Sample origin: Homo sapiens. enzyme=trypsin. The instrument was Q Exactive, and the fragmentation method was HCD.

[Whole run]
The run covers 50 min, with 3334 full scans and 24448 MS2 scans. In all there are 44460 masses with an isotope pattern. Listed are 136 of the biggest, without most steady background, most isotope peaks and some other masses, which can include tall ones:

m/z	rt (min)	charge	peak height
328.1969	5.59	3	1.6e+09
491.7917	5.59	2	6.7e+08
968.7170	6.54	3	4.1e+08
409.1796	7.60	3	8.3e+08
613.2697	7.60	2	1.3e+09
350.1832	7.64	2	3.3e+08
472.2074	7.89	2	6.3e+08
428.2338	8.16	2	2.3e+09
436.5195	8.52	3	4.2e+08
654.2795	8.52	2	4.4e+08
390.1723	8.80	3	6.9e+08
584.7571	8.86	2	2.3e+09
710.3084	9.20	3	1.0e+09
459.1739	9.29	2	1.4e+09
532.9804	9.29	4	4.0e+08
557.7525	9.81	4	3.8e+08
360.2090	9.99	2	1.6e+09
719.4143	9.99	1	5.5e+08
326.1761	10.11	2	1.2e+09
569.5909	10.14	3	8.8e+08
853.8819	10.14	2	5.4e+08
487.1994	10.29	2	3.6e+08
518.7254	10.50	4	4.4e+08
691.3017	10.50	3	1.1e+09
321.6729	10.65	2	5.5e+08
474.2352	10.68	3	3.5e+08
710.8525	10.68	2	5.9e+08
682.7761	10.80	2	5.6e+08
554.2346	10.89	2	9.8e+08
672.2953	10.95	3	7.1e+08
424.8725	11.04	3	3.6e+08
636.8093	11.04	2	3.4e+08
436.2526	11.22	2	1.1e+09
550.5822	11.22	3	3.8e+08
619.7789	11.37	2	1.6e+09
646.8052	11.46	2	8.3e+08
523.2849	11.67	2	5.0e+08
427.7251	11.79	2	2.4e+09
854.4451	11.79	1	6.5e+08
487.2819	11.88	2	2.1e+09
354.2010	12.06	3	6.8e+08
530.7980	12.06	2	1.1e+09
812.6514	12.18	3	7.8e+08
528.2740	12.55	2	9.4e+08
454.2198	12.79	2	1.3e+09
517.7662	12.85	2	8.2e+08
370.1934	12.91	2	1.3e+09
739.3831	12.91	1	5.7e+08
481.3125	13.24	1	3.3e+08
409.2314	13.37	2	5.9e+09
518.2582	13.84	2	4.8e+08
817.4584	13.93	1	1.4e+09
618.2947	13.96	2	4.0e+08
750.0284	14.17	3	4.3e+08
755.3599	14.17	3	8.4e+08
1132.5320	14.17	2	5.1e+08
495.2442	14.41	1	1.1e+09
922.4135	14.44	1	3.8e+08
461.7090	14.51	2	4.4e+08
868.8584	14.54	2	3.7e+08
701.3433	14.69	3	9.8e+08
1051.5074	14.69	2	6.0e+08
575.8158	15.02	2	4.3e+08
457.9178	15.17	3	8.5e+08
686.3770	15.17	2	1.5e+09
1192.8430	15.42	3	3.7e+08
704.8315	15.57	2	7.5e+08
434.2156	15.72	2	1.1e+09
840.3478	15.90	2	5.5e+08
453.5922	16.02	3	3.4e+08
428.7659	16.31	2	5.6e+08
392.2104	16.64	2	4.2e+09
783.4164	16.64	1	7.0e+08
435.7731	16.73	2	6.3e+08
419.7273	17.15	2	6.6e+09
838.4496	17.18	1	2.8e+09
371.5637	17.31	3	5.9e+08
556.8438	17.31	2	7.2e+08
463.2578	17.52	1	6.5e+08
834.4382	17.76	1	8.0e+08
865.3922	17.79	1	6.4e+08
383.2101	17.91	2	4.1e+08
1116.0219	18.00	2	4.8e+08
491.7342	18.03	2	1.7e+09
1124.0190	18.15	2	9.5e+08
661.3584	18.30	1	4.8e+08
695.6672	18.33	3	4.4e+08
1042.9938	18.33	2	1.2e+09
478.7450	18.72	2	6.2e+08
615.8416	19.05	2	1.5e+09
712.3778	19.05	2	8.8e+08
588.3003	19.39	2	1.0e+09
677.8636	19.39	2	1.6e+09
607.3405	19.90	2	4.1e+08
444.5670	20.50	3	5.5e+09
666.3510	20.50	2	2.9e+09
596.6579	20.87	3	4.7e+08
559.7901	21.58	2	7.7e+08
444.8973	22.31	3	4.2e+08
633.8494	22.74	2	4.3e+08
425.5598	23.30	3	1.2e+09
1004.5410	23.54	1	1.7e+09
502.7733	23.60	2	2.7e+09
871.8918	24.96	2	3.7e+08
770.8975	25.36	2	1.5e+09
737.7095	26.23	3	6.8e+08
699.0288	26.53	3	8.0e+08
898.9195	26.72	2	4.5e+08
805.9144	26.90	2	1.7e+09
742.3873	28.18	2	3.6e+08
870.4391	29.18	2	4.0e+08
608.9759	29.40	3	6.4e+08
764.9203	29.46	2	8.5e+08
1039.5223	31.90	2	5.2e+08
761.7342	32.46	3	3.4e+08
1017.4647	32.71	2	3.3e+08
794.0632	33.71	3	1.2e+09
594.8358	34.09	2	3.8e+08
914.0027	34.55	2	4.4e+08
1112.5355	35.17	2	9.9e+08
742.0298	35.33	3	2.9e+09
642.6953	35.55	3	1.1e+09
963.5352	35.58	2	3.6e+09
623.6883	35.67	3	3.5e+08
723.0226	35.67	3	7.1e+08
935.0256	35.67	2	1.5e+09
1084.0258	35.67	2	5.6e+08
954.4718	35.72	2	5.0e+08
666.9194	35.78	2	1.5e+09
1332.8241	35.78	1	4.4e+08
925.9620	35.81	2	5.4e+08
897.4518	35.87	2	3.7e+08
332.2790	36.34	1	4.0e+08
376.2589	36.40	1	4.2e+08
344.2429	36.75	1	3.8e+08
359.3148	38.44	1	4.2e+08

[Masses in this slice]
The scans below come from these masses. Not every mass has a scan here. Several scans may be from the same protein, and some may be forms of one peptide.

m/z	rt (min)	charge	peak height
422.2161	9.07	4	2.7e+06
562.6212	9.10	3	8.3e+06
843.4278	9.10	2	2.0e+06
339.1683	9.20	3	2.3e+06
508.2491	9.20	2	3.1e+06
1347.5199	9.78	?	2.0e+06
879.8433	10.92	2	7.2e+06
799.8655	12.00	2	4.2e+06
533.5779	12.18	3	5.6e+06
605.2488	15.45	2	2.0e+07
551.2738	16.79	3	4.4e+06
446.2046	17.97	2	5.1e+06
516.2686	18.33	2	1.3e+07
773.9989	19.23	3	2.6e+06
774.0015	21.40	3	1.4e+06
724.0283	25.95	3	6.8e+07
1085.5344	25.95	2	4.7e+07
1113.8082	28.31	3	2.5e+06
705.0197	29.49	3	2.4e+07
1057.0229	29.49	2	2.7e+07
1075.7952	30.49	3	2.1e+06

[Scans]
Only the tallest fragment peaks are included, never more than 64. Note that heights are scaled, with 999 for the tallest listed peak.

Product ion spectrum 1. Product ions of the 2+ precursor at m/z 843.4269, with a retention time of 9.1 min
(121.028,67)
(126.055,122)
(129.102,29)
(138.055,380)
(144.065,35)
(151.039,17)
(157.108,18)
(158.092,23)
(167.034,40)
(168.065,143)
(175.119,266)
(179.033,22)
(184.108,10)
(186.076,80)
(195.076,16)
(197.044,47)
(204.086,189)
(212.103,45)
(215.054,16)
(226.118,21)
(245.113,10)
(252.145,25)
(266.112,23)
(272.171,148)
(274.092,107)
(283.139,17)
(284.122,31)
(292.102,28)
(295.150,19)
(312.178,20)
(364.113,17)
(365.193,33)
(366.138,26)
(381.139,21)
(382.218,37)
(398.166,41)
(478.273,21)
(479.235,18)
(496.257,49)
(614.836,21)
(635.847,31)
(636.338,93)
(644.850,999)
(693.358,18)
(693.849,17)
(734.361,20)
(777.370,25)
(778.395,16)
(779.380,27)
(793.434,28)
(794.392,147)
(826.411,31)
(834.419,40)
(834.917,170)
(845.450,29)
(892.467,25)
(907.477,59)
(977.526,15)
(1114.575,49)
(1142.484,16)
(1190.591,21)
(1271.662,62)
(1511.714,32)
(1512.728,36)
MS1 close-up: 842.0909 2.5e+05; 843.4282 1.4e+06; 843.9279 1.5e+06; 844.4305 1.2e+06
Call: NPADPQRIPSNPSHR
Conf.: very strong
Peak labels: 175.119 is y1+, 312.178 is y2+, 496.257 is y4+, 794.392 is y7+, 907.477 is y8+, 644.850 is y11++, 212.103 is b2+, 283.139 is b3+, 398.166 is b4+, 779.380 is b7+, 892.467 is b8+, 1190.591 is b11+, 1511.714 is b14+, 157.108 is y1-H2O+, 158.092 is y1-NH3+, 295.150 is y2-NH3+, 479.235 is y4-NH3+, 777.370 is y7-NH3+, 1271.662 is y11-NH3+, 635.847 is y11-H2O++, 636.338 is y11-NH3++, 693.358 is y12-H2O++, 693.849 is y12-NH3++, 195.076 is b2-NH3+, 266.112 is b3-NH3+, 381.139 is b4-NH3+, 184.108 is a2+, 834.419 is prec-H2O++, 834.917 is prec-NH3++, 226.118 is PQ internal, 284.122 is PAD internal, 382.218 is PQR internal, 1512.728 is b14+ 13C

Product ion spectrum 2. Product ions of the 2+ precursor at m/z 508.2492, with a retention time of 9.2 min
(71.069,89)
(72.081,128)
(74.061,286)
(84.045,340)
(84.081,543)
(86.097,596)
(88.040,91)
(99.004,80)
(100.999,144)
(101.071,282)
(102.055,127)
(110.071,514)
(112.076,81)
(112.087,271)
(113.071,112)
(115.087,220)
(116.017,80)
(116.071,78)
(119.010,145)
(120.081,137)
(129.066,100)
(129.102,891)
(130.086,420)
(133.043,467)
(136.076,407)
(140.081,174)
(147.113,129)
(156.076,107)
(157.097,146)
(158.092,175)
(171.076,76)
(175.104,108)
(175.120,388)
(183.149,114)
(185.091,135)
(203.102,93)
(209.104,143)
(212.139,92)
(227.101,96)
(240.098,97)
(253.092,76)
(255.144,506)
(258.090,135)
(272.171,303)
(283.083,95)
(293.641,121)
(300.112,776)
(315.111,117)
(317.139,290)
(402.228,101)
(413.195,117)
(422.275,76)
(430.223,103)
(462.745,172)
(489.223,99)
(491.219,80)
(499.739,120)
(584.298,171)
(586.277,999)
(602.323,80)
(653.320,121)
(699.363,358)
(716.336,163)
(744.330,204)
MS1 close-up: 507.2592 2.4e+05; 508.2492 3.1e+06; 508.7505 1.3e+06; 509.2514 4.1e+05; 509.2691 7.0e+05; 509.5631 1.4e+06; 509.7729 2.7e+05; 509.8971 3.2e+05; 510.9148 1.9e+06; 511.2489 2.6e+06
Call: unassigned

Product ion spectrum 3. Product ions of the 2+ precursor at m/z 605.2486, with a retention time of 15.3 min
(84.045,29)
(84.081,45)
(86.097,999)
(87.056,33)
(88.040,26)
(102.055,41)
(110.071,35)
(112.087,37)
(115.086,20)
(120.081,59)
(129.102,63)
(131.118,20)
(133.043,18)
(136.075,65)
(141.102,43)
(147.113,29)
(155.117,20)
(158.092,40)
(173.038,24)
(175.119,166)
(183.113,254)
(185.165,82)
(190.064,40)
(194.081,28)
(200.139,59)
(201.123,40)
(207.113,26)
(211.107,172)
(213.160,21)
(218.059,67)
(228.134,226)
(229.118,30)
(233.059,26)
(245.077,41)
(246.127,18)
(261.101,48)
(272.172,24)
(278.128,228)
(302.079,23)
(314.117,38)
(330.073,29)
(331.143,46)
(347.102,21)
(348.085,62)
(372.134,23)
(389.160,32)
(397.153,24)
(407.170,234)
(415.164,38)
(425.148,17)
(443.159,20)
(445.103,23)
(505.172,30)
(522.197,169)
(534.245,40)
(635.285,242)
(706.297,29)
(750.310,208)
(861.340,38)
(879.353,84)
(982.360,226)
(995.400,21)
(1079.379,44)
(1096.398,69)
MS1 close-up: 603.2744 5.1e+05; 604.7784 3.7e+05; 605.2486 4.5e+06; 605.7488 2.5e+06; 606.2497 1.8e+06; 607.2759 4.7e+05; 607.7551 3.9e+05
Call: LNCEDIDECR
Conf.: very strong
Peak labels: 175.119 is y1+, 278.128 is y2+, 407.170 is y3+, 522.197 is y4+, 635.285 is y5+, 750.310 is y6+, 879.353 is y7+, 982.360 is y8+, 1096.398 is y9+, 228.134 is b2+, 331.143 is b3+, 158.092 is y1-NH3+, 261.101 is y2-NH3+, 389.160 is y3-H2O+, 505.172 is y4-NH3+, 861.340 is y7-H2O+, 1079.379 is y9-NH3+, 211.107 is b2-NH3+, 314.117 is b3-NH3+, 443.159 is b4-NH3+, 200.139 is a2+, 190.064 is NC-CO internal, 201.123 is DI-CO internal, 218.059 is NC internal, 229.118 is DI internal, 233.059 is CE internal, 245.077 is ED internal, 330.073 is CED-H2O internal, 347.102 is NCE internal, 348.085 is CED internal, 84.045 is Imm-E-H2O, 86.097 is Imm-L/I, 87.056 is Imm-N, 88.040 is Imm-D, 102.055 is Imm-E, 112.087 is Imm-R-NH3

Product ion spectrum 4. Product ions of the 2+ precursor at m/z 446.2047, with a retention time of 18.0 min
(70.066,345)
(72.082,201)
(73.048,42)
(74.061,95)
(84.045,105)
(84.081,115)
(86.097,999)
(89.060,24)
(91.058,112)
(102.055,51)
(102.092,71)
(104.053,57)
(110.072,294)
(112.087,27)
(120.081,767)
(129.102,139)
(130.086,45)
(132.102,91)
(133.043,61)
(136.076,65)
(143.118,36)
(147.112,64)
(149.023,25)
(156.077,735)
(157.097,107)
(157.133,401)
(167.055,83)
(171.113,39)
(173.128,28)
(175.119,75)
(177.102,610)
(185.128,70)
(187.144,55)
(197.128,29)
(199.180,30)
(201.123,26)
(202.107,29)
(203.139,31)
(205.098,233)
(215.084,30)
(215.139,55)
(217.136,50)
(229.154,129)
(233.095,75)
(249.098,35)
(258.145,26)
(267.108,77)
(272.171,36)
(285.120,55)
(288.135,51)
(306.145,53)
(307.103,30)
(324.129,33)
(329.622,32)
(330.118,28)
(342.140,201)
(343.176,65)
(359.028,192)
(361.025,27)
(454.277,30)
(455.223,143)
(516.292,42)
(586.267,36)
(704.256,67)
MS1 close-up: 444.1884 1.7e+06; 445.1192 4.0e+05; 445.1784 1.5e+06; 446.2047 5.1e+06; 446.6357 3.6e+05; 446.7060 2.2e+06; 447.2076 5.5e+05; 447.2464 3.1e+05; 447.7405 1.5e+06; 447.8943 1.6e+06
Call: GFTMIGEH
Conf.: very strong
Peak labels: 156.077 is y1+, 285.120 is y2+, 342.140 is y3+, 455.223 is y4+, 586.267 is y5+, 205.098 is b2+, 306.145 is b3+, 267.108 is y2-H2O+, 324.129 is y3-H2O+, 288.135 is b3-H2O+, 177.102 is a2+, 143.118 is IG-CO internal, 171.113 is IG internal, 215.084 is TM-H2O internal, 233.095 is TM internal, 74.061 is Imm-T, 84.045 is Imm-E-H2O, 86.097 is Imm-L/I, 102.055 is Imm-E, 104.053 is Imm-M, 110.072 is Imm-H, 120.081 is Imm-F

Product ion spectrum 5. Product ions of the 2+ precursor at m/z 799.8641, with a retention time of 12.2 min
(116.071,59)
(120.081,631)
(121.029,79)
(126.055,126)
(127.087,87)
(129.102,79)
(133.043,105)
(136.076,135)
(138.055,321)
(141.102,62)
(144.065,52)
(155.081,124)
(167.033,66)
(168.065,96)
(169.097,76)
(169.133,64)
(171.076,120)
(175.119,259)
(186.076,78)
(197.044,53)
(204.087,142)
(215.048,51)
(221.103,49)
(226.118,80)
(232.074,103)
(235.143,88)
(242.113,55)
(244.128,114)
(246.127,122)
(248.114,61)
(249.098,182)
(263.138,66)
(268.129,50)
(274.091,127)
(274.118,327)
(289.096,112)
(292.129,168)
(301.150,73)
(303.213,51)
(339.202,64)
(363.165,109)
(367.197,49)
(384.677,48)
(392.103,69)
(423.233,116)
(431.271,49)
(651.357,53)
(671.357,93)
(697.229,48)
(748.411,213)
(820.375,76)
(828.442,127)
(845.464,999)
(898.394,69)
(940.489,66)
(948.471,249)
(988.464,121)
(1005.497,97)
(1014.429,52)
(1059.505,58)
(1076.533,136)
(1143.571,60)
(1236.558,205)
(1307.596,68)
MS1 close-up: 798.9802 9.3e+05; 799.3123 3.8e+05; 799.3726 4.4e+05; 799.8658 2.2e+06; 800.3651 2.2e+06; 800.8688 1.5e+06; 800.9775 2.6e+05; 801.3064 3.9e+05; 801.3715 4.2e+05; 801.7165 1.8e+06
Call: SFAC(+57.02)QC(+57.02)PPGYQKR
Conf.: very strong
Peak labels: 175.119 is y1+, 303.213 is y2+, 431.271 is y3+, 651.357 is y5+, 748.411 is y6+, 845.464 is y7+, 423.233 is y7++, 1005.497 is y8+, 828.442 is y7-NH3+, 988.464 is y8-NH3+, 120.081 is Imm-F, 133.043 is Imm-C(cam), 136.076 is Imm-Y

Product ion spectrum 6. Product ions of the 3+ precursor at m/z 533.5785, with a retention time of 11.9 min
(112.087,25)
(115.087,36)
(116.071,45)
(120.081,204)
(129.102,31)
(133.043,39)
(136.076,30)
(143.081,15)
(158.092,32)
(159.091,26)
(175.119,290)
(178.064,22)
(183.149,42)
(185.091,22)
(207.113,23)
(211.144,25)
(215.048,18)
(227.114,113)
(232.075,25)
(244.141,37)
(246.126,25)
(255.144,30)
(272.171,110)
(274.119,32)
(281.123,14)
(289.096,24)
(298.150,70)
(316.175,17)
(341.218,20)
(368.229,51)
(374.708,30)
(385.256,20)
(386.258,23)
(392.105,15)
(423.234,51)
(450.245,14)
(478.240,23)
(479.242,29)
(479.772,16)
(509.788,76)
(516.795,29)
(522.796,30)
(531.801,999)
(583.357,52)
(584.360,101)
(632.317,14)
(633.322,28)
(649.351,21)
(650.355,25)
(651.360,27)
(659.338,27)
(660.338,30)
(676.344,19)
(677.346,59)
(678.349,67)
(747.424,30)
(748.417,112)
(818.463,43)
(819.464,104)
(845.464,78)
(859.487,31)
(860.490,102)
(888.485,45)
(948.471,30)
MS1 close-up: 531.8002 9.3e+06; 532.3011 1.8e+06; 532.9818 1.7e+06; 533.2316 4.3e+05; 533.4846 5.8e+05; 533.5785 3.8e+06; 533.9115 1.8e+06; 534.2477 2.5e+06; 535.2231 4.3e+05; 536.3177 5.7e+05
Same neutral mass as scan 5, at another charge and at about the same time. Recurring here: scan 5's y1+, y5+, y6+, y7+ and y7++.
Call: SFAC(+57.02)QC(+57.02)PPGYQKR
Conf.: weak
Peak labels: 175.119 is y1+, 651.360 is y5+, 748.417 is y6+, 374.708 is y6++, 845.464 is y7+, 423.234 is y7++, 158.092 is y1-NH3+, 207.113 is a2+, 112.087 is Imm-R-NH3, 120.081 is Imm-F, 133.043 is Imm-C(cam), 136.076 is Imm-Y

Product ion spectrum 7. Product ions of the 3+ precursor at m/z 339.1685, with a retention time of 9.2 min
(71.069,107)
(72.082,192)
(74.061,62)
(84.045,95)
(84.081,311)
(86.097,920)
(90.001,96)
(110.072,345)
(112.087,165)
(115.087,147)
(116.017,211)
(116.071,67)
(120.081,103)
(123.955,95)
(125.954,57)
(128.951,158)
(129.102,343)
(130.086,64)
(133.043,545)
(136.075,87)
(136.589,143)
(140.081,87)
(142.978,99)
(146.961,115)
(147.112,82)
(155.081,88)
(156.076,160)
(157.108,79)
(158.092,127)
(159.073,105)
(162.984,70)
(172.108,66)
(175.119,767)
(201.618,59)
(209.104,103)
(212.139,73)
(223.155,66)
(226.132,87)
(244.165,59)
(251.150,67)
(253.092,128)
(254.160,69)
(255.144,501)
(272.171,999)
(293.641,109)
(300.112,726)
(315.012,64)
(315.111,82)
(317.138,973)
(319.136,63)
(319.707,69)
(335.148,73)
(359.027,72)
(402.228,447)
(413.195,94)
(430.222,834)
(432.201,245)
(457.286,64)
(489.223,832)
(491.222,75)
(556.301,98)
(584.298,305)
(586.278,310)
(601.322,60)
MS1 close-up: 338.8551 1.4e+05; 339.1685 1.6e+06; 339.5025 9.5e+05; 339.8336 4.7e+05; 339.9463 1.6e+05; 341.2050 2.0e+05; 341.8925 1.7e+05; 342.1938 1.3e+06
Call: unknown

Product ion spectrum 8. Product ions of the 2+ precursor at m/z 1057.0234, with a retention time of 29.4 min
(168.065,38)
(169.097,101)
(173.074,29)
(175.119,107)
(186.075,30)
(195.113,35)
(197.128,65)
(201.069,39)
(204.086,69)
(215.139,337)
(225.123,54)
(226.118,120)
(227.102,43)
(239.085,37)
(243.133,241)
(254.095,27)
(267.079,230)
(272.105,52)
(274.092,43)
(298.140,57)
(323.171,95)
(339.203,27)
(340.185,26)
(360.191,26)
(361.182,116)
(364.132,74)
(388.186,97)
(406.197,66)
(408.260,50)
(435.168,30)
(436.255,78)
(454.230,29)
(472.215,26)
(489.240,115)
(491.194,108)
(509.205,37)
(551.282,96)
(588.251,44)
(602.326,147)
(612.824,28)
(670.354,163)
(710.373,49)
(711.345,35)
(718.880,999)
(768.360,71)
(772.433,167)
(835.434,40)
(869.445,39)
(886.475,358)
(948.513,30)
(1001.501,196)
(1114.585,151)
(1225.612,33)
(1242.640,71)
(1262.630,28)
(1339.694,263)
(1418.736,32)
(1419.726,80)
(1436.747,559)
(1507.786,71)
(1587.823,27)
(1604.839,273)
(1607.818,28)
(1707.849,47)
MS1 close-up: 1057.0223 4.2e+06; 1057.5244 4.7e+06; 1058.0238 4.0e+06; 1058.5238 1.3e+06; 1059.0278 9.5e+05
Call: EIYCPAPPQIDNGIIQGER
Conf.: very strong
Peak labels: 175.119 is y1+, 361.182 is y3+, 489.240 is y4+, 602.326 is y5+, 772.433 is y7+, 886.475 is y8+, 1001.501 is y9+, 1114.585 is y10+, 1242.640 is y11+, 1339.694 is y12+, 670.354 is y12++, 1436.747 is y13+, 718.880 is y13++, 1507.786 is y14+, 1604.839 is y15+, 1707.849 is y16+, 243.133 is b2+, 406.197 is b3+, 509.205 is b4+, 472.215 is y4-NH3+, 869.445 is y8-NH3+, 1225.612 is y11-NH3+, 612.824 is y11-H2O++, 1418.736 is y13-H2O+, 1419.726 is y13-NH3+, 1587.823 is y15-NH3+, 225.123 is b2-H2O+, 388.186 is b3-H2O+, 491.194 is b4-H2O+, 588.251 is b5-H2O+, 215.139 is a2+, 169.097 is PA internal, 173.074 is CP-CO internal, 195.113 is PP internal, 201.069 is CP internal, 226.118 is PQ internal, 239.085 is YC-CO internal, 267.079 is YC internal, 272.105 is CPA internal, 323.171 is PPQ internal, 339.203 is PQI internal, 364.132 is YCP internal, 435.168 is YCPA internal, 436.255 is PPQI internal, 454.230 is PQID internal, 551.282 is PPQID internal

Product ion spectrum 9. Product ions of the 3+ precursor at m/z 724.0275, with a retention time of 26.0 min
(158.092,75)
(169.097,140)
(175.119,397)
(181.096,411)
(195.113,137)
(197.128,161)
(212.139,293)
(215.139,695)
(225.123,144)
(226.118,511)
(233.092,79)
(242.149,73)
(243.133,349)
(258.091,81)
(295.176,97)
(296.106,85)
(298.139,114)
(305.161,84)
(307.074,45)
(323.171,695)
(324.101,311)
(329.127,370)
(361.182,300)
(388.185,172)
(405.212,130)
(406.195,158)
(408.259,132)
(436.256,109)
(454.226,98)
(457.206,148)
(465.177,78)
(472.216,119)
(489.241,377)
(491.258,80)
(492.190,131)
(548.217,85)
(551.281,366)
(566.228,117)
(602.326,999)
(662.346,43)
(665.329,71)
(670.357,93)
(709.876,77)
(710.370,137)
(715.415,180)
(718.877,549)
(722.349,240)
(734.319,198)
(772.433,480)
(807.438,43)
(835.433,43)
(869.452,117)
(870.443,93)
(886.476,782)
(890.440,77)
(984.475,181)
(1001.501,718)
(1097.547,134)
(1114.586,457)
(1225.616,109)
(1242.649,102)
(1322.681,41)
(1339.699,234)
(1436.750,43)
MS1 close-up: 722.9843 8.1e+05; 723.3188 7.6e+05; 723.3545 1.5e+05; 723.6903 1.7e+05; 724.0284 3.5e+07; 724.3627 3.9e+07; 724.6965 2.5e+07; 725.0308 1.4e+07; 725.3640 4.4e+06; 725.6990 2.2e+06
Against scan 8, the neutral mass is about 57.03 Da heavier. The peaks in common include that scan's y8+, y9+, y10+, y11+, y12+, y12++, y13+ and y13++. Moved by the same mass: scan 8's b4+ to 566.228.
Call: EIYC(+57.02)PAPPQIDNGIIQGER
Conf.: very strong
Peak labels: 175.119 is y1+, 361.182 is y3+, 181.096 is y3++, 489.241 is y4+, 602.326 is y5+, 715.415 is y6+, 772.433 is y7+, 886.476 is y8+, 1001.501 is y9+, 1114.586 is y10+, 1242.649 is y11+, 1339.699 is y12+, 670.357 is y12++, 1436.750 is y13+, 718.877 is y13++, 243.133 is b2+, 406.195 is b3+, 566.228 is b4+, 734.319 is b6+, 158.092 is y1-NH3+, 472.216 is y4-NH3+, 869.452 is y8-NH3+, 984.475 is y9-NH3+, 1097.547 is y10-NH3+, 1225.616 is y11-NH3+, 1322.681 is y12-NH3+, 709.876 is y13-H2O++, 710.370 is y13-NH3++, 225.123 is b2-H2O+, 388.185 is b3-H2O+, 548.217 is b4-H2O+, 215.139 is a2+, 169.097 is PA internal, 195.113 is PP internal, 226.118 is PQ internal, 242.149 is QI internal, 258.091 is C(+57.02)P internal, 296.106 is YC(+57.02)-CO internal, 323.171 is PPQ internal, 324.101 is YC(+57.02) internal, 329.127 is C(+57.02)PA internal, 436.256 is PPQI internal, 491.258 is PAPPQ internal, 492.190 is YC(+57.02)PA internal, 551.281 is PPQID internal, 665.329 is PPQIDN internal

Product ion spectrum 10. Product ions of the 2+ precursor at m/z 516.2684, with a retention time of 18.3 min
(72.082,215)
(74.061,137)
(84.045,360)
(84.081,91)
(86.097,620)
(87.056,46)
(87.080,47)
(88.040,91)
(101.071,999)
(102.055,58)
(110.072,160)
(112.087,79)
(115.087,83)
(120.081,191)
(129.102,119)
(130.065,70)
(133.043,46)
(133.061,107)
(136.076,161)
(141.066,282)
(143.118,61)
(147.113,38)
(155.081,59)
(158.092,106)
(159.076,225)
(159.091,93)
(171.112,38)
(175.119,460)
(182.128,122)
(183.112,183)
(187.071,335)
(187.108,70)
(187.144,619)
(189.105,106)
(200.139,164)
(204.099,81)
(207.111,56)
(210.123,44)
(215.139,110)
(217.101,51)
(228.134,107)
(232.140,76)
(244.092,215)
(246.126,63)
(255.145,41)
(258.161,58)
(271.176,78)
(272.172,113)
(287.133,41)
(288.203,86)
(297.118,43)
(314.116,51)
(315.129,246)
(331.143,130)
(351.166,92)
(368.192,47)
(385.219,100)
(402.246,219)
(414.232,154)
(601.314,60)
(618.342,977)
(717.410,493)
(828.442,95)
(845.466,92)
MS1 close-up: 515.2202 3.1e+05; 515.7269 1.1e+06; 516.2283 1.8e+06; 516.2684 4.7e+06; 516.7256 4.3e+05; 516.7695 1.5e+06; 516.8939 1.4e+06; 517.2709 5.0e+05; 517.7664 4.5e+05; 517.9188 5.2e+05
Call: ADQVCINLR
Conf.: very strong
Peak labels: 175.119 is y1+, 288.203 is y2+, 402.246 is y3+, 618.342 is y5+, 717.410 is y6+, 845.466 is y7+, 187.071 is b2+, 315.129 is b3+, 158.092 is y1-NH3+, 271.176 is y2-NH3+, 385.219 is y3-NH3+, 601.314 is y5-NH3+, 828.442 is y7-NH3+, 297.118 is b3-H2O+, 159.076 is a2+, 287.133 is a3+, 189.105 is CI-CO internal, 200.139 is QV-CO internal, 217.101 is CI internal, 228.134 is QV internal, 244.092 is DQ internal, 331.143 is QVC internal, 72.082 is Imm-V, 84.045 is Imm-Q-NH3, 86.097 is Imm-L/I, 87.056 is Imm-N, 88.040 is Imm-D, 101.071 is Imm-Q, 112.087 is Imm-R-NH3

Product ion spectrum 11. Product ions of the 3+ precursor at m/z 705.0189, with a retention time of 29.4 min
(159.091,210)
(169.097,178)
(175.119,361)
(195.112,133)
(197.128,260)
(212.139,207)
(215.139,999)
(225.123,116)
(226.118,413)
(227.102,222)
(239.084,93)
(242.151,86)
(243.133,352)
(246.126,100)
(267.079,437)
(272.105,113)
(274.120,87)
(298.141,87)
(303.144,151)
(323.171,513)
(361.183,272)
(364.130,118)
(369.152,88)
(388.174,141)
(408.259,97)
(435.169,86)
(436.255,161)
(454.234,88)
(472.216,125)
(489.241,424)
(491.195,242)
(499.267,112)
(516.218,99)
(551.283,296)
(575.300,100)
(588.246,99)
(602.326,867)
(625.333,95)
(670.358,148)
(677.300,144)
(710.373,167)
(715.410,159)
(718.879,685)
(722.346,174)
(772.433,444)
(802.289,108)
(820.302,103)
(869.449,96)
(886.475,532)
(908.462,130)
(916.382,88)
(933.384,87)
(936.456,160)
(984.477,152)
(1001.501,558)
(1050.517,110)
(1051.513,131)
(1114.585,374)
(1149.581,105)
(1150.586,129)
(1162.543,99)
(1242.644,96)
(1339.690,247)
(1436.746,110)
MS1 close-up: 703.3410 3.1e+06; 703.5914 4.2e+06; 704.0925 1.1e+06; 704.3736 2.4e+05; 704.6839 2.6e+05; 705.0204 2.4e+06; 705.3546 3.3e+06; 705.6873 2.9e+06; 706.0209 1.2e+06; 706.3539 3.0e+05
The same neutral mass as scan 8, at another charge and at about the same time. Shared peaks include that scan's y8+, y9+, y10+, y11+, y12+, y12++, y13+ and y13++.
Call: EIYCPAPPQIDNGIIQGER
Conf.: very strong
Peak labels: 175.119 is y1+, 361.183 is y3+, 489.241 is y4+, 602.326 is y5+, 715.410 is y6+, 772.433 is y7+, 886.475 is y8+, 1001.501 is y9+, 1114.585 is y10+, 1242.644 is y11+, 1339.690 is y12+, 670.358 is y12++, 1436.746 is y13+, 718.879 is y13++, 243.133 is b2+, 677.300 is b6+, 472.216 is y4-NH3+, 869.449 is y8-NH3+, 984.477 is y9-NH3+, 710.373 is y13-NH3++, 225.123 is b2-H2O+, 491.195 is b4-H2O+, 588.246 is b5-H2O+, 215.139 is a2+, 169.097 is PA internal, 195.112 is PP internal, 226.118 is PQ internal, 239.084 is YC-CO internal, 242.151 is QI internal, 267.079 is YC internal, 272.105 is CPA internal, 323.171 is PPQ internal, 364.130 is YCP internal, 435.169 is YCPA internal, 436.255 is PPQI internal, 551.283 is PPQID internal

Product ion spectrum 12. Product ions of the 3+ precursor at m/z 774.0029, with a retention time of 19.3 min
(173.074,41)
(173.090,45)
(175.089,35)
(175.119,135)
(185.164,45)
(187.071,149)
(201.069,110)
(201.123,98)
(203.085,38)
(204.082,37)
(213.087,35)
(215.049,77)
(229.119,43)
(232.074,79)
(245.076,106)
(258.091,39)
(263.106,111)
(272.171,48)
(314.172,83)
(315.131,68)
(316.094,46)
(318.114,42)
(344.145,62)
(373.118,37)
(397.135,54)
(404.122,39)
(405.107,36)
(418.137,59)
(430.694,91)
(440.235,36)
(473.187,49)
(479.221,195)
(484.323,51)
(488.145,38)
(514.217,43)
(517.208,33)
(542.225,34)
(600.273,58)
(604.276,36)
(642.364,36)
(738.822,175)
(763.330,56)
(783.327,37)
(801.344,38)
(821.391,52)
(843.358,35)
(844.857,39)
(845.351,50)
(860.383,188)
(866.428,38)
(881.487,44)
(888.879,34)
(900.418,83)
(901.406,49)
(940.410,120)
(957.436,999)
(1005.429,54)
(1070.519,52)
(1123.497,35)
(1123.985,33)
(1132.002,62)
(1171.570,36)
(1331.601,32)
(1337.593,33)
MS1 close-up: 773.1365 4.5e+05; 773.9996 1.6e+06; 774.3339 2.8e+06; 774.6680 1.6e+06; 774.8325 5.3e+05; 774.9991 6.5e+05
Call: EQC(+57.02)VDIDEC(+57.02)TIPPYC(+57.02)HQR
Conf.: very strong
Peak labels: 175.119 is y1+, 440.235 is y3+, 600.273 is y4+, 763.330 is y5+, 860.383 is y6+, 430.694 is y6++, 957.436 is y7+, 479.221 is y7++, 1070.519 is y8+, 1171.570 is y9+, 1331.601 is y10+, 418.137 is b3+, 517.208 is b4+, 843.358 is y6-NH3+, 940.410 is y7-NH3+, 201.123 is DI-CO internal, 229.119 is DI internal, 245.076 is DE internal, 344.145 is DID internal, 405.107 is DEC(+57.02) internal, 473.187 is DIDE internal, 783.327 is PPYC(+57.02)HQ internal

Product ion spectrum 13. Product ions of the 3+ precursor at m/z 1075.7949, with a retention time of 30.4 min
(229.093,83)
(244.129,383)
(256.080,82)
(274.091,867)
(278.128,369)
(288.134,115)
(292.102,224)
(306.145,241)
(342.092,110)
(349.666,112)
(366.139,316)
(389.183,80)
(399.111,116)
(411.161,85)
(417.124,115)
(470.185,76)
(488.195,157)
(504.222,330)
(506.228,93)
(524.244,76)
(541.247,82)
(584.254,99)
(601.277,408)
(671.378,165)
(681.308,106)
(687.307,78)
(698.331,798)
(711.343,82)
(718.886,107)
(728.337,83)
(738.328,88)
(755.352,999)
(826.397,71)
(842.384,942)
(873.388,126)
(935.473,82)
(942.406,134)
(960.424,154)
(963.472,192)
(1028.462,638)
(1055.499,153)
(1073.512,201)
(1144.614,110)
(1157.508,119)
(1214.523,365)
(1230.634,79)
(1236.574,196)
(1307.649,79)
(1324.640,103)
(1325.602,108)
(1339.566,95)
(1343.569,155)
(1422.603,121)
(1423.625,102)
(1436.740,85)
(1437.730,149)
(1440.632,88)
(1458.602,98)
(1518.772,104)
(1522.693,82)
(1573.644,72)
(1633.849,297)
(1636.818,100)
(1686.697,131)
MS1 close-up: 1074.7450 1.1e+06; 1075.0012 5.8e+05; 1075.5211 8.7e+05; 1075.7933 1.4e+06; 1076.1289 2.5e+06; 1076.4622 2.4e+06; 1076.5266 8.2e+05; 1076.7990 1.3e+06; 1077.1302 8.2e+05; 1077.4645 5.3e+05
Call: GFTMIGEHSIYCTVNNDEGEWSGPPPECR
Conf.: very strong
Peak labels: 278.128 is y2+, 504.222 is y4+, 601.277 is y5+, 698.331 is y6+, 349.666 is y6++, 755.352 is y7+, 842.384 is y8+, 1028.462 is y9+, 1157.508 is y10+, 1214.523 is y11+, 1343.569 is y12+, 1458.602 is y13+, 1686.697 is y15+, 306.145 is b3+, 873.388 is b8+, 960.424 is b9+, 1073.512 is b10+, 1236.574 is b11+, 1339.566 is b12+, 1440.632 is b13+, 584.254 is y5-NH3+, 681.308 is y6-NH3+, 738.328 is y7-NH3+, 506.228 is y9-NH3++, 288.134 is b3-H2O+, 942.406 is b9-H2O+, 1055.499 is b10-H2O+, 1422.603 is b13-H2O+, 229.093 is NN internal, 411.161 is GEHS internal

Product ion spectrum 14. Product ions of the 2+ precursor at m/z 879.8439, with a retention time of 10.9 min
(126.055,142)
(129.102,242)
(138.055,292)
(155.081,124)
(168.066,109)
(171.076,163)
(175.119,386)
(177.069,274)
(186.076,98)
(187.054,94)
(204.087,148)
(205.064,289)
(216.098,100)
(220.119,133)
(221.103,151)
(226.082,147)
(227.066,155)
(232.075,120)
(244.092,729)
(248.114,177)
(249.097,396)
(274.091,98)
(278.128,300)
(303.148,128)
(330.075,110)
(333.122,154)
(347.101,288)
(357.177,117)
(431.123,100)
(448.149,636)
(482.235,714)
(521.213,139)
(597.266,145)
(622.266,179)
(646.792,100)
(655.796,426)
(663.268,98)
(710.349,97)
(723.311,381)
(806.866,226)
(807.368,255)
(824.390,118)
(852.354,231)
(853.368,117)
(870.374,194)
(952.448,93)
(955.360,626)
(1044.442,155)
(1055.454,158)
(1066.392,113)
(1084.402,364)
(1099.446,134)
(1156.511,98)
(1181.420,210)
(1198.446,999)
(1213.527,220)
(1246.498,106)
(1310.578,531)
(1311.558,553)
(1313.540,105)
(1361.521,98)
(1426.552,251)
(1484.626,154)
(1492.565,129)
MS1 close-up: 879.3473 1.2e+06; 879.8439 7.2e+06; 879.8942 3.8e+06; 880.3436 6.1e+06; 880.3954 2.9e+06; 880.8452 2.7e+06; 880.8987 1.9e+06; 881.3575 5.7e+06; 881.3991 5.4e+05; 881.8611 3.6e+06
Call: TCQDINECETTNECR
Conf.: very strong
Peak labels: 175.119 is y1+, 278.128 is y2+, 521.213 is y4+, 622.266 is y5+, 723.311 is y6+, 852.354 is y7+, 955.360 is y8+, 1084.402 is y9+, 1198.446 is y10+, 1426.552 is y12+, 205.064 is b2+, 333.122 is b3+, 448.149 is b4+, 1066.392 is y9-H2O+, 1181.420 is y10-NH3+, 187.054 is b2-H2O+, 431.123 is b4-NH3+, 177.069 is a2+, 347.101 is CQD internal, 357.177 is QDI internal

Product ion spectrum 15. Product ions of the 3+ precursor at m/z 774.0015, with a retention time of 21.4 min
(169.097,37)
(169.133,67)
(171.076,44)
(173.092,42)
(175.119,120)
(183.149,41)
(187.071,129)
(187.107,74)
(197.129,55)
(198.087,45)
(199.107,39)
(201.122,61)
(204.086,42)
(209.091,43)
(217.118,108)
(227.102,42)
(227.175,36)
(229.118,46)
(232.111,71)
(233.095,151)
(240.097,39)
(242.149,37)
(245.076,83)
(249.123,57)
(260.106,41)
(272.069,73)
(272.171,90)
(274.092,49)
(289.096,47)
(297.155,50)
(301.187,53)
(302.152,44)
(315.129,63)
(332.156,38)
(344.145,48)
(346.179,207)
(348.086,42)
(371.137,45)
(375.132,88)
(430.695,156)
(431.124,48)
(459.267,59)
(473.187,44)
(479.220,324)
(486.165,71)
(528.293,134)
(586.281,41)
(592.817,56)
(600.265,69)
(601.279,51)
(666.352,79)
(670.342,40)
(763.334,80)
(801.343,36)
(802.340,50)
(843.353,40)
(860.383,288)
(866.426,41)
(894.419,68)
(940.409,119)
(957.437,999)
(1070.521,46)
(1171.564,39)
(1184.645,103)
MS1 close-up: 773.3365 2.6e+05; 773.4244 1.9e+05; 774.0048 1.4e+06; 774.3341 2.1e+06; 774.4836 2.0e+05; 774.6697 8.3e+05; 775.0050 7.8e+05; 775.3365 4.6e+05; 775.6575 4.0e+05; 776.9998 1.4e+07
Same precursor as scan 12, but 2 min later. Recurring here: that scan's y4+, y5+, y6+, y6++, y7+, y7++, y8+ and y9+.
Call: EQC(+57.02)VDIDEC(+57.02)TIPPYC(+57.02)HQR
Conf.: strong
Peak labels: 175.119 is y1+, 600.265 is y4+, 763.334 is y5+, 860.383 is y6+, 430.695 is y6++, 957.437 is y7+, 479.220 is y7++, 1070.521 is y8+, 1171.564 is y9+, 586.281 is y9++, 843.353 is y6-NH3+, 940.409 is y7-NH3+, 240.097 is b2-H2O+, 201.122 is DI-CO internal, 229.118 is DI internal, 232.111 is C(+57.02)V-CO internal, 245.076 is DE internal, 260.106 is C(+57.02)V internal, 289.096 is QC(+57.02) internal, 344.145 is DID internal, 375.132 is C(+57.02)VD internal, 473.187 is DIDE internal

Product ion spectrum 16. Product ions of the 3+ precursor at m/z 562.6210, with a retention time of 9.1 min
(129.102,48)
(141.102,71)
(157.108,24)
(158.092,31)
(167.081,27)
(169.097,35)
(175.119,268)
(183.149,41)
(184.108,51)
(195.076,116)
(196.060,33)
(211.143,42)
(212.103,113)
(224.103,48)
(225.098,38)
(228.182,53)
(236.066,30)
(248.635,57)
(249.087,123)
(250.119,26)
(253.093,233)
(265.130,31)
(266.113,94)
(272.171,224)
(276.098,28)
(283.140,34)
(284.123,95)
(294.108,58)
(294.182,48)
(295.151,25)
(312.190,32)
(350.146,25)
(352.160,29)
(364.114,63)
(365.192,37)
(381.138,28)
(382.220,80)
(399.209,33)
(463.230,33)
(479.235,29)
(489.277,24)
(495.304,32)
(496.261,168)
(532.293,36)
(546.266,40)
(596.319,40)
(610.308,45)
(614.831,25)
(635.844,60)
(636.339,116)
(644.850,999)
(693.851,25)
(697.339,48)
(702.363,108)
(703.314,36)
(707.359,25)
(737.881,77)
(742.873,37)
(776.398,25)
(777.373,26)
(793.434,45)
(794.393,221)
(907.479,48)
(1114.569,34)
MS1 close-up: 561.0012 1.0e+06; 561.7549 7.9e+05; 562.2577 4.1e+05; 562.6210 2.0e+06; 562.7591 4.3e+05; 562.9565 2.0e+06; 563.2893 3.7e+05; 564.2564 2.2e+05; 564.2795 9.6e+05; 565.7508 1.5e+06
The same neutral mass as scan 1, at another charge and at about the same time. Shared peaks include scan 1's b2+, b3+, y1+, y4+, y7+, y8+ and y11++.
Call: NPADPQRIPSNPSHR
Conf.: very strong
Peak labels: 175.119 is y1+, 399.209 is y3+, 496.261 is y4+, 248.635 is y4++, 610.308 is y5+, 697.339 is y6+, 794.393 is y7+, 907.479 is y8+, 532.293 is y9++, 596.319 is y10++, 644.850 is y11++, 702.363 is y12++, 737.881 is y13++, 212.103 is b2+, 283.140 is b3+, 157.108 is y1-H2O+, 158.092 is y1-NH3+, 295.151 is y2-NH3+, 479.235 is y4-NH3+, 777.373 is y7-NH3+, 635.844 is y11-H2O++, 636.339 is y11-NH3++, 693.851 is y12-NH3++, 195.076 is b2-NH3+, 265.130 is b3-H2O+, 266.113 is b3-NH3+, 381.138 is b4-NH3+, 184.108 is a2+, 141.102 is PA-CO internal, 169.097 is PA internal, 183.149 is IP-CO internal, 211.143 is IP internal, 225.098 is SH internal, 284.123 is PAD internal, 382.220 is PQR internal, 495.304 is PQRI internal

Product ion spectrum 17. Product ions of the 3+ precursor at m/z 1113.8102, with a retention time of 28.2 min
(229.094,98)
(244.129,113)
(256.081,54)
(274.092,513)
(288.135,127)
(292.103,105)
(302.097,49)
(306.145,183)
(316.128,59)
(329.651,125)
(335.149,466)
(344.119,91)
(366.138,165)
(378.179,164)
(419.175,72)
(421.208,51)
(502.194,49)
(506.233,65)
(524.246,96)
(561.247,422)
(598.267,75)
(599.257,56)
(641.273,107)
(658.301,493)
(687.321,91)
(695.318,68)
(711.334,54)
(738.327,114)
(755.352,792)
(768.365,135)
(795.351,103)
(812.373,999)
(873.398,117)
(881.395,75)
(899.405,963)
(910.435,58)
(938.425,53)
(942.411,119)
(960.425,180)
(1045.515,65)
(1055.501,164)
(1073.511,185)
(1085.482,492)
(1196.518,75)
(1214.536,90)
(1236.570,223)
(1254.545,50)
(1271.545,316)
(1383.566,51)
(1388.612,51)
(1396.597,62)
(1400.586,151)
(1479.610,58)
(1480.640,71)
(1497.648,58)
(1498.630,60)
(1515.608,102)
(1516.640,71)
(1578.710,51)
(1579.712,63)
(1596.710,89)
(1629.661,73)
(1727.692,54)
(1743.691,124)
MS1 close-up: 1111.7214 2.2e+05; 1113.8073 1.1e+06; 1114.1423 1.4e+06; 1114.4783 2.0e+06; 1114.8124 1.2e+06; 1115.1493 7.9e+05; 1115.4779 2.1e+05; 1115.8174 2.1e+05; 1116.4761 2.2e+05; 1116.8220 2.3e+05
Compared with scan 13, the neutral mass is about 114.05 Da heavier. Shared peaks include scan 13's b3+, b8+, b9+, b10+ and b11+. Shifted by that mass: that scan's y6+ to 812.373 (y7+ here), y10+ to 1271.545 (y11+ here).
Call: GFTMIGEHSIYC(+57.02)TVNNDEGEWSGPPPEC(+57.02)R
Conf.: very strong
Peak labels: 335.149 is y2+, 561.247 is y4+, 658.301 is y5+, 329.651 is y5++, 755.352 is y6+, 378.179 is y6++, 812.373 is y7+, 899.405 is y8+, 1085.482 is y9+, 1214.536 is y10+, 1271.545 is y11+, 1400.586 is y12+, 1515.608 is y13+, 1629.661 is y14+, 1743.691 is y15+, 306.145 is b3+, 873.398 is b8+, 960.425 is b9+, 1073.511 is b10+, 1236.570 is b11+, 1396.597 is b12+, 1497.648 is b13+, 1596.710 is b14+, 641.273 is y5-NH3+, 738.327 is y6-NH3+, 795.351 is y7-NH3+, 881.395 is y8-H2O+, 1196.518 is y10-H2O+, 599.257 is y10-NH3++, 1383.566 is y12-NH3+, 288.135 is b3-H2O+, 419.175 is b4-H2O+, 942.411 is b9-H2O+, 1055.501 is b10-H2O+, 1578.710 is b14-H2O+, 1045.515 is a10+, 229.094 is NN internal, 302.097 is DEG internal, 316.128 is EW internal, 344.119 is NND internal, 421.208 is PPPE internal, 502.194 is EGEW internal, 1579.712 is b14-H2O+ 13C

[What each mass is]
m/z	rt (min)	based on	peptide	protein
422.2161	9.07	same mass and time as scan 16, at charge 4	NPADPQRIPSNPSHR	EFEMP1
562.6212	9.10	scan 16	NPADPQRIPSNPSHR	EFEMP1
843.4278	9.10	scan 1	NPADPQRIPSNPSHR	EFEMP1
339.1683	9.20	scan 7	unknown	-
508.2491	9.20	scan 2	unknown	-
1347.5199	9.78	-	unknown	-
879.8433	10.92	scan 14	TCQDINECETTNECR	EFEMP1
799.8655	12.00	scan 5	SFAC(+57.02)QC(+57.02)PPGYQKR	EFEMP1
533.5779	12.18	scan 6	SFAC(+57.02)QC(+57.02)PPGYQKR (uncertain)	EFEMP1, if the peptide is right
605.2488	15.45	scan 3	LNCEDIDECR	EFEMP1
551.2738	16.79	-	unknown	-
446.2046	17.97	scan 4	GFTMIGEH	CD55
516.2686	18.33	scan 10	ADQVCINLR	EFEMP1
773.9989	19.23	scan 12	EQC(+57.02)VDIDEC(+57.02)TIPPYC(+57.02)HQR	EFEMP1
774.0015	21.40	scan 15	EQC(+57.02)VDIDEC(+57.02)TIPPYC(+57.02)HQR	EFEMP1
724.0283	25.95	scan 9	EIYC(+57.02)PAPPQIDNGIIQGER	CD55
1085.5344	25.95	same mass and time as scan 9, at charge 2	EIYC(+57.02)PAPPQIDNGIIQGER	CD55
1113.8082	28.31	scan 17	GFTMIGEHSIYC(+57.02)TVNNDEGEWSGPPPEC(+57.02)R	CD55
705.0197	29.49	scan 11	EIYCPAPPQIDNGIIQGER	CD55
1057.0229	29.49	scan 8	EIYCPAPPQIDNGIIQGER	CD55
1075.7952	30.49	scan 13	GFTMIGEHSIYCTVNNDEGEWSGPPPECR	CD55

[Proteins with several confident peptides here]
- Scans 1, 3, 5, 10, 12, 14, 15 and 16: 6 peptides of EGF-containing fibulin-like extracellular matrix protein 1 (EFEMP1, Q12805). These scans cover residues 142-156, 186-194, 196-208, 210-227, 290-299 and 331-345 of its 493 residues. Scan 6 may belong here too.
- Scans 4, 8, 9, 11, 13 and 17: 3 peptides of Complement decay-accelerating factor (CD55, P08174). These scans cover residues 222-240 and 256-284 of its 381 residues.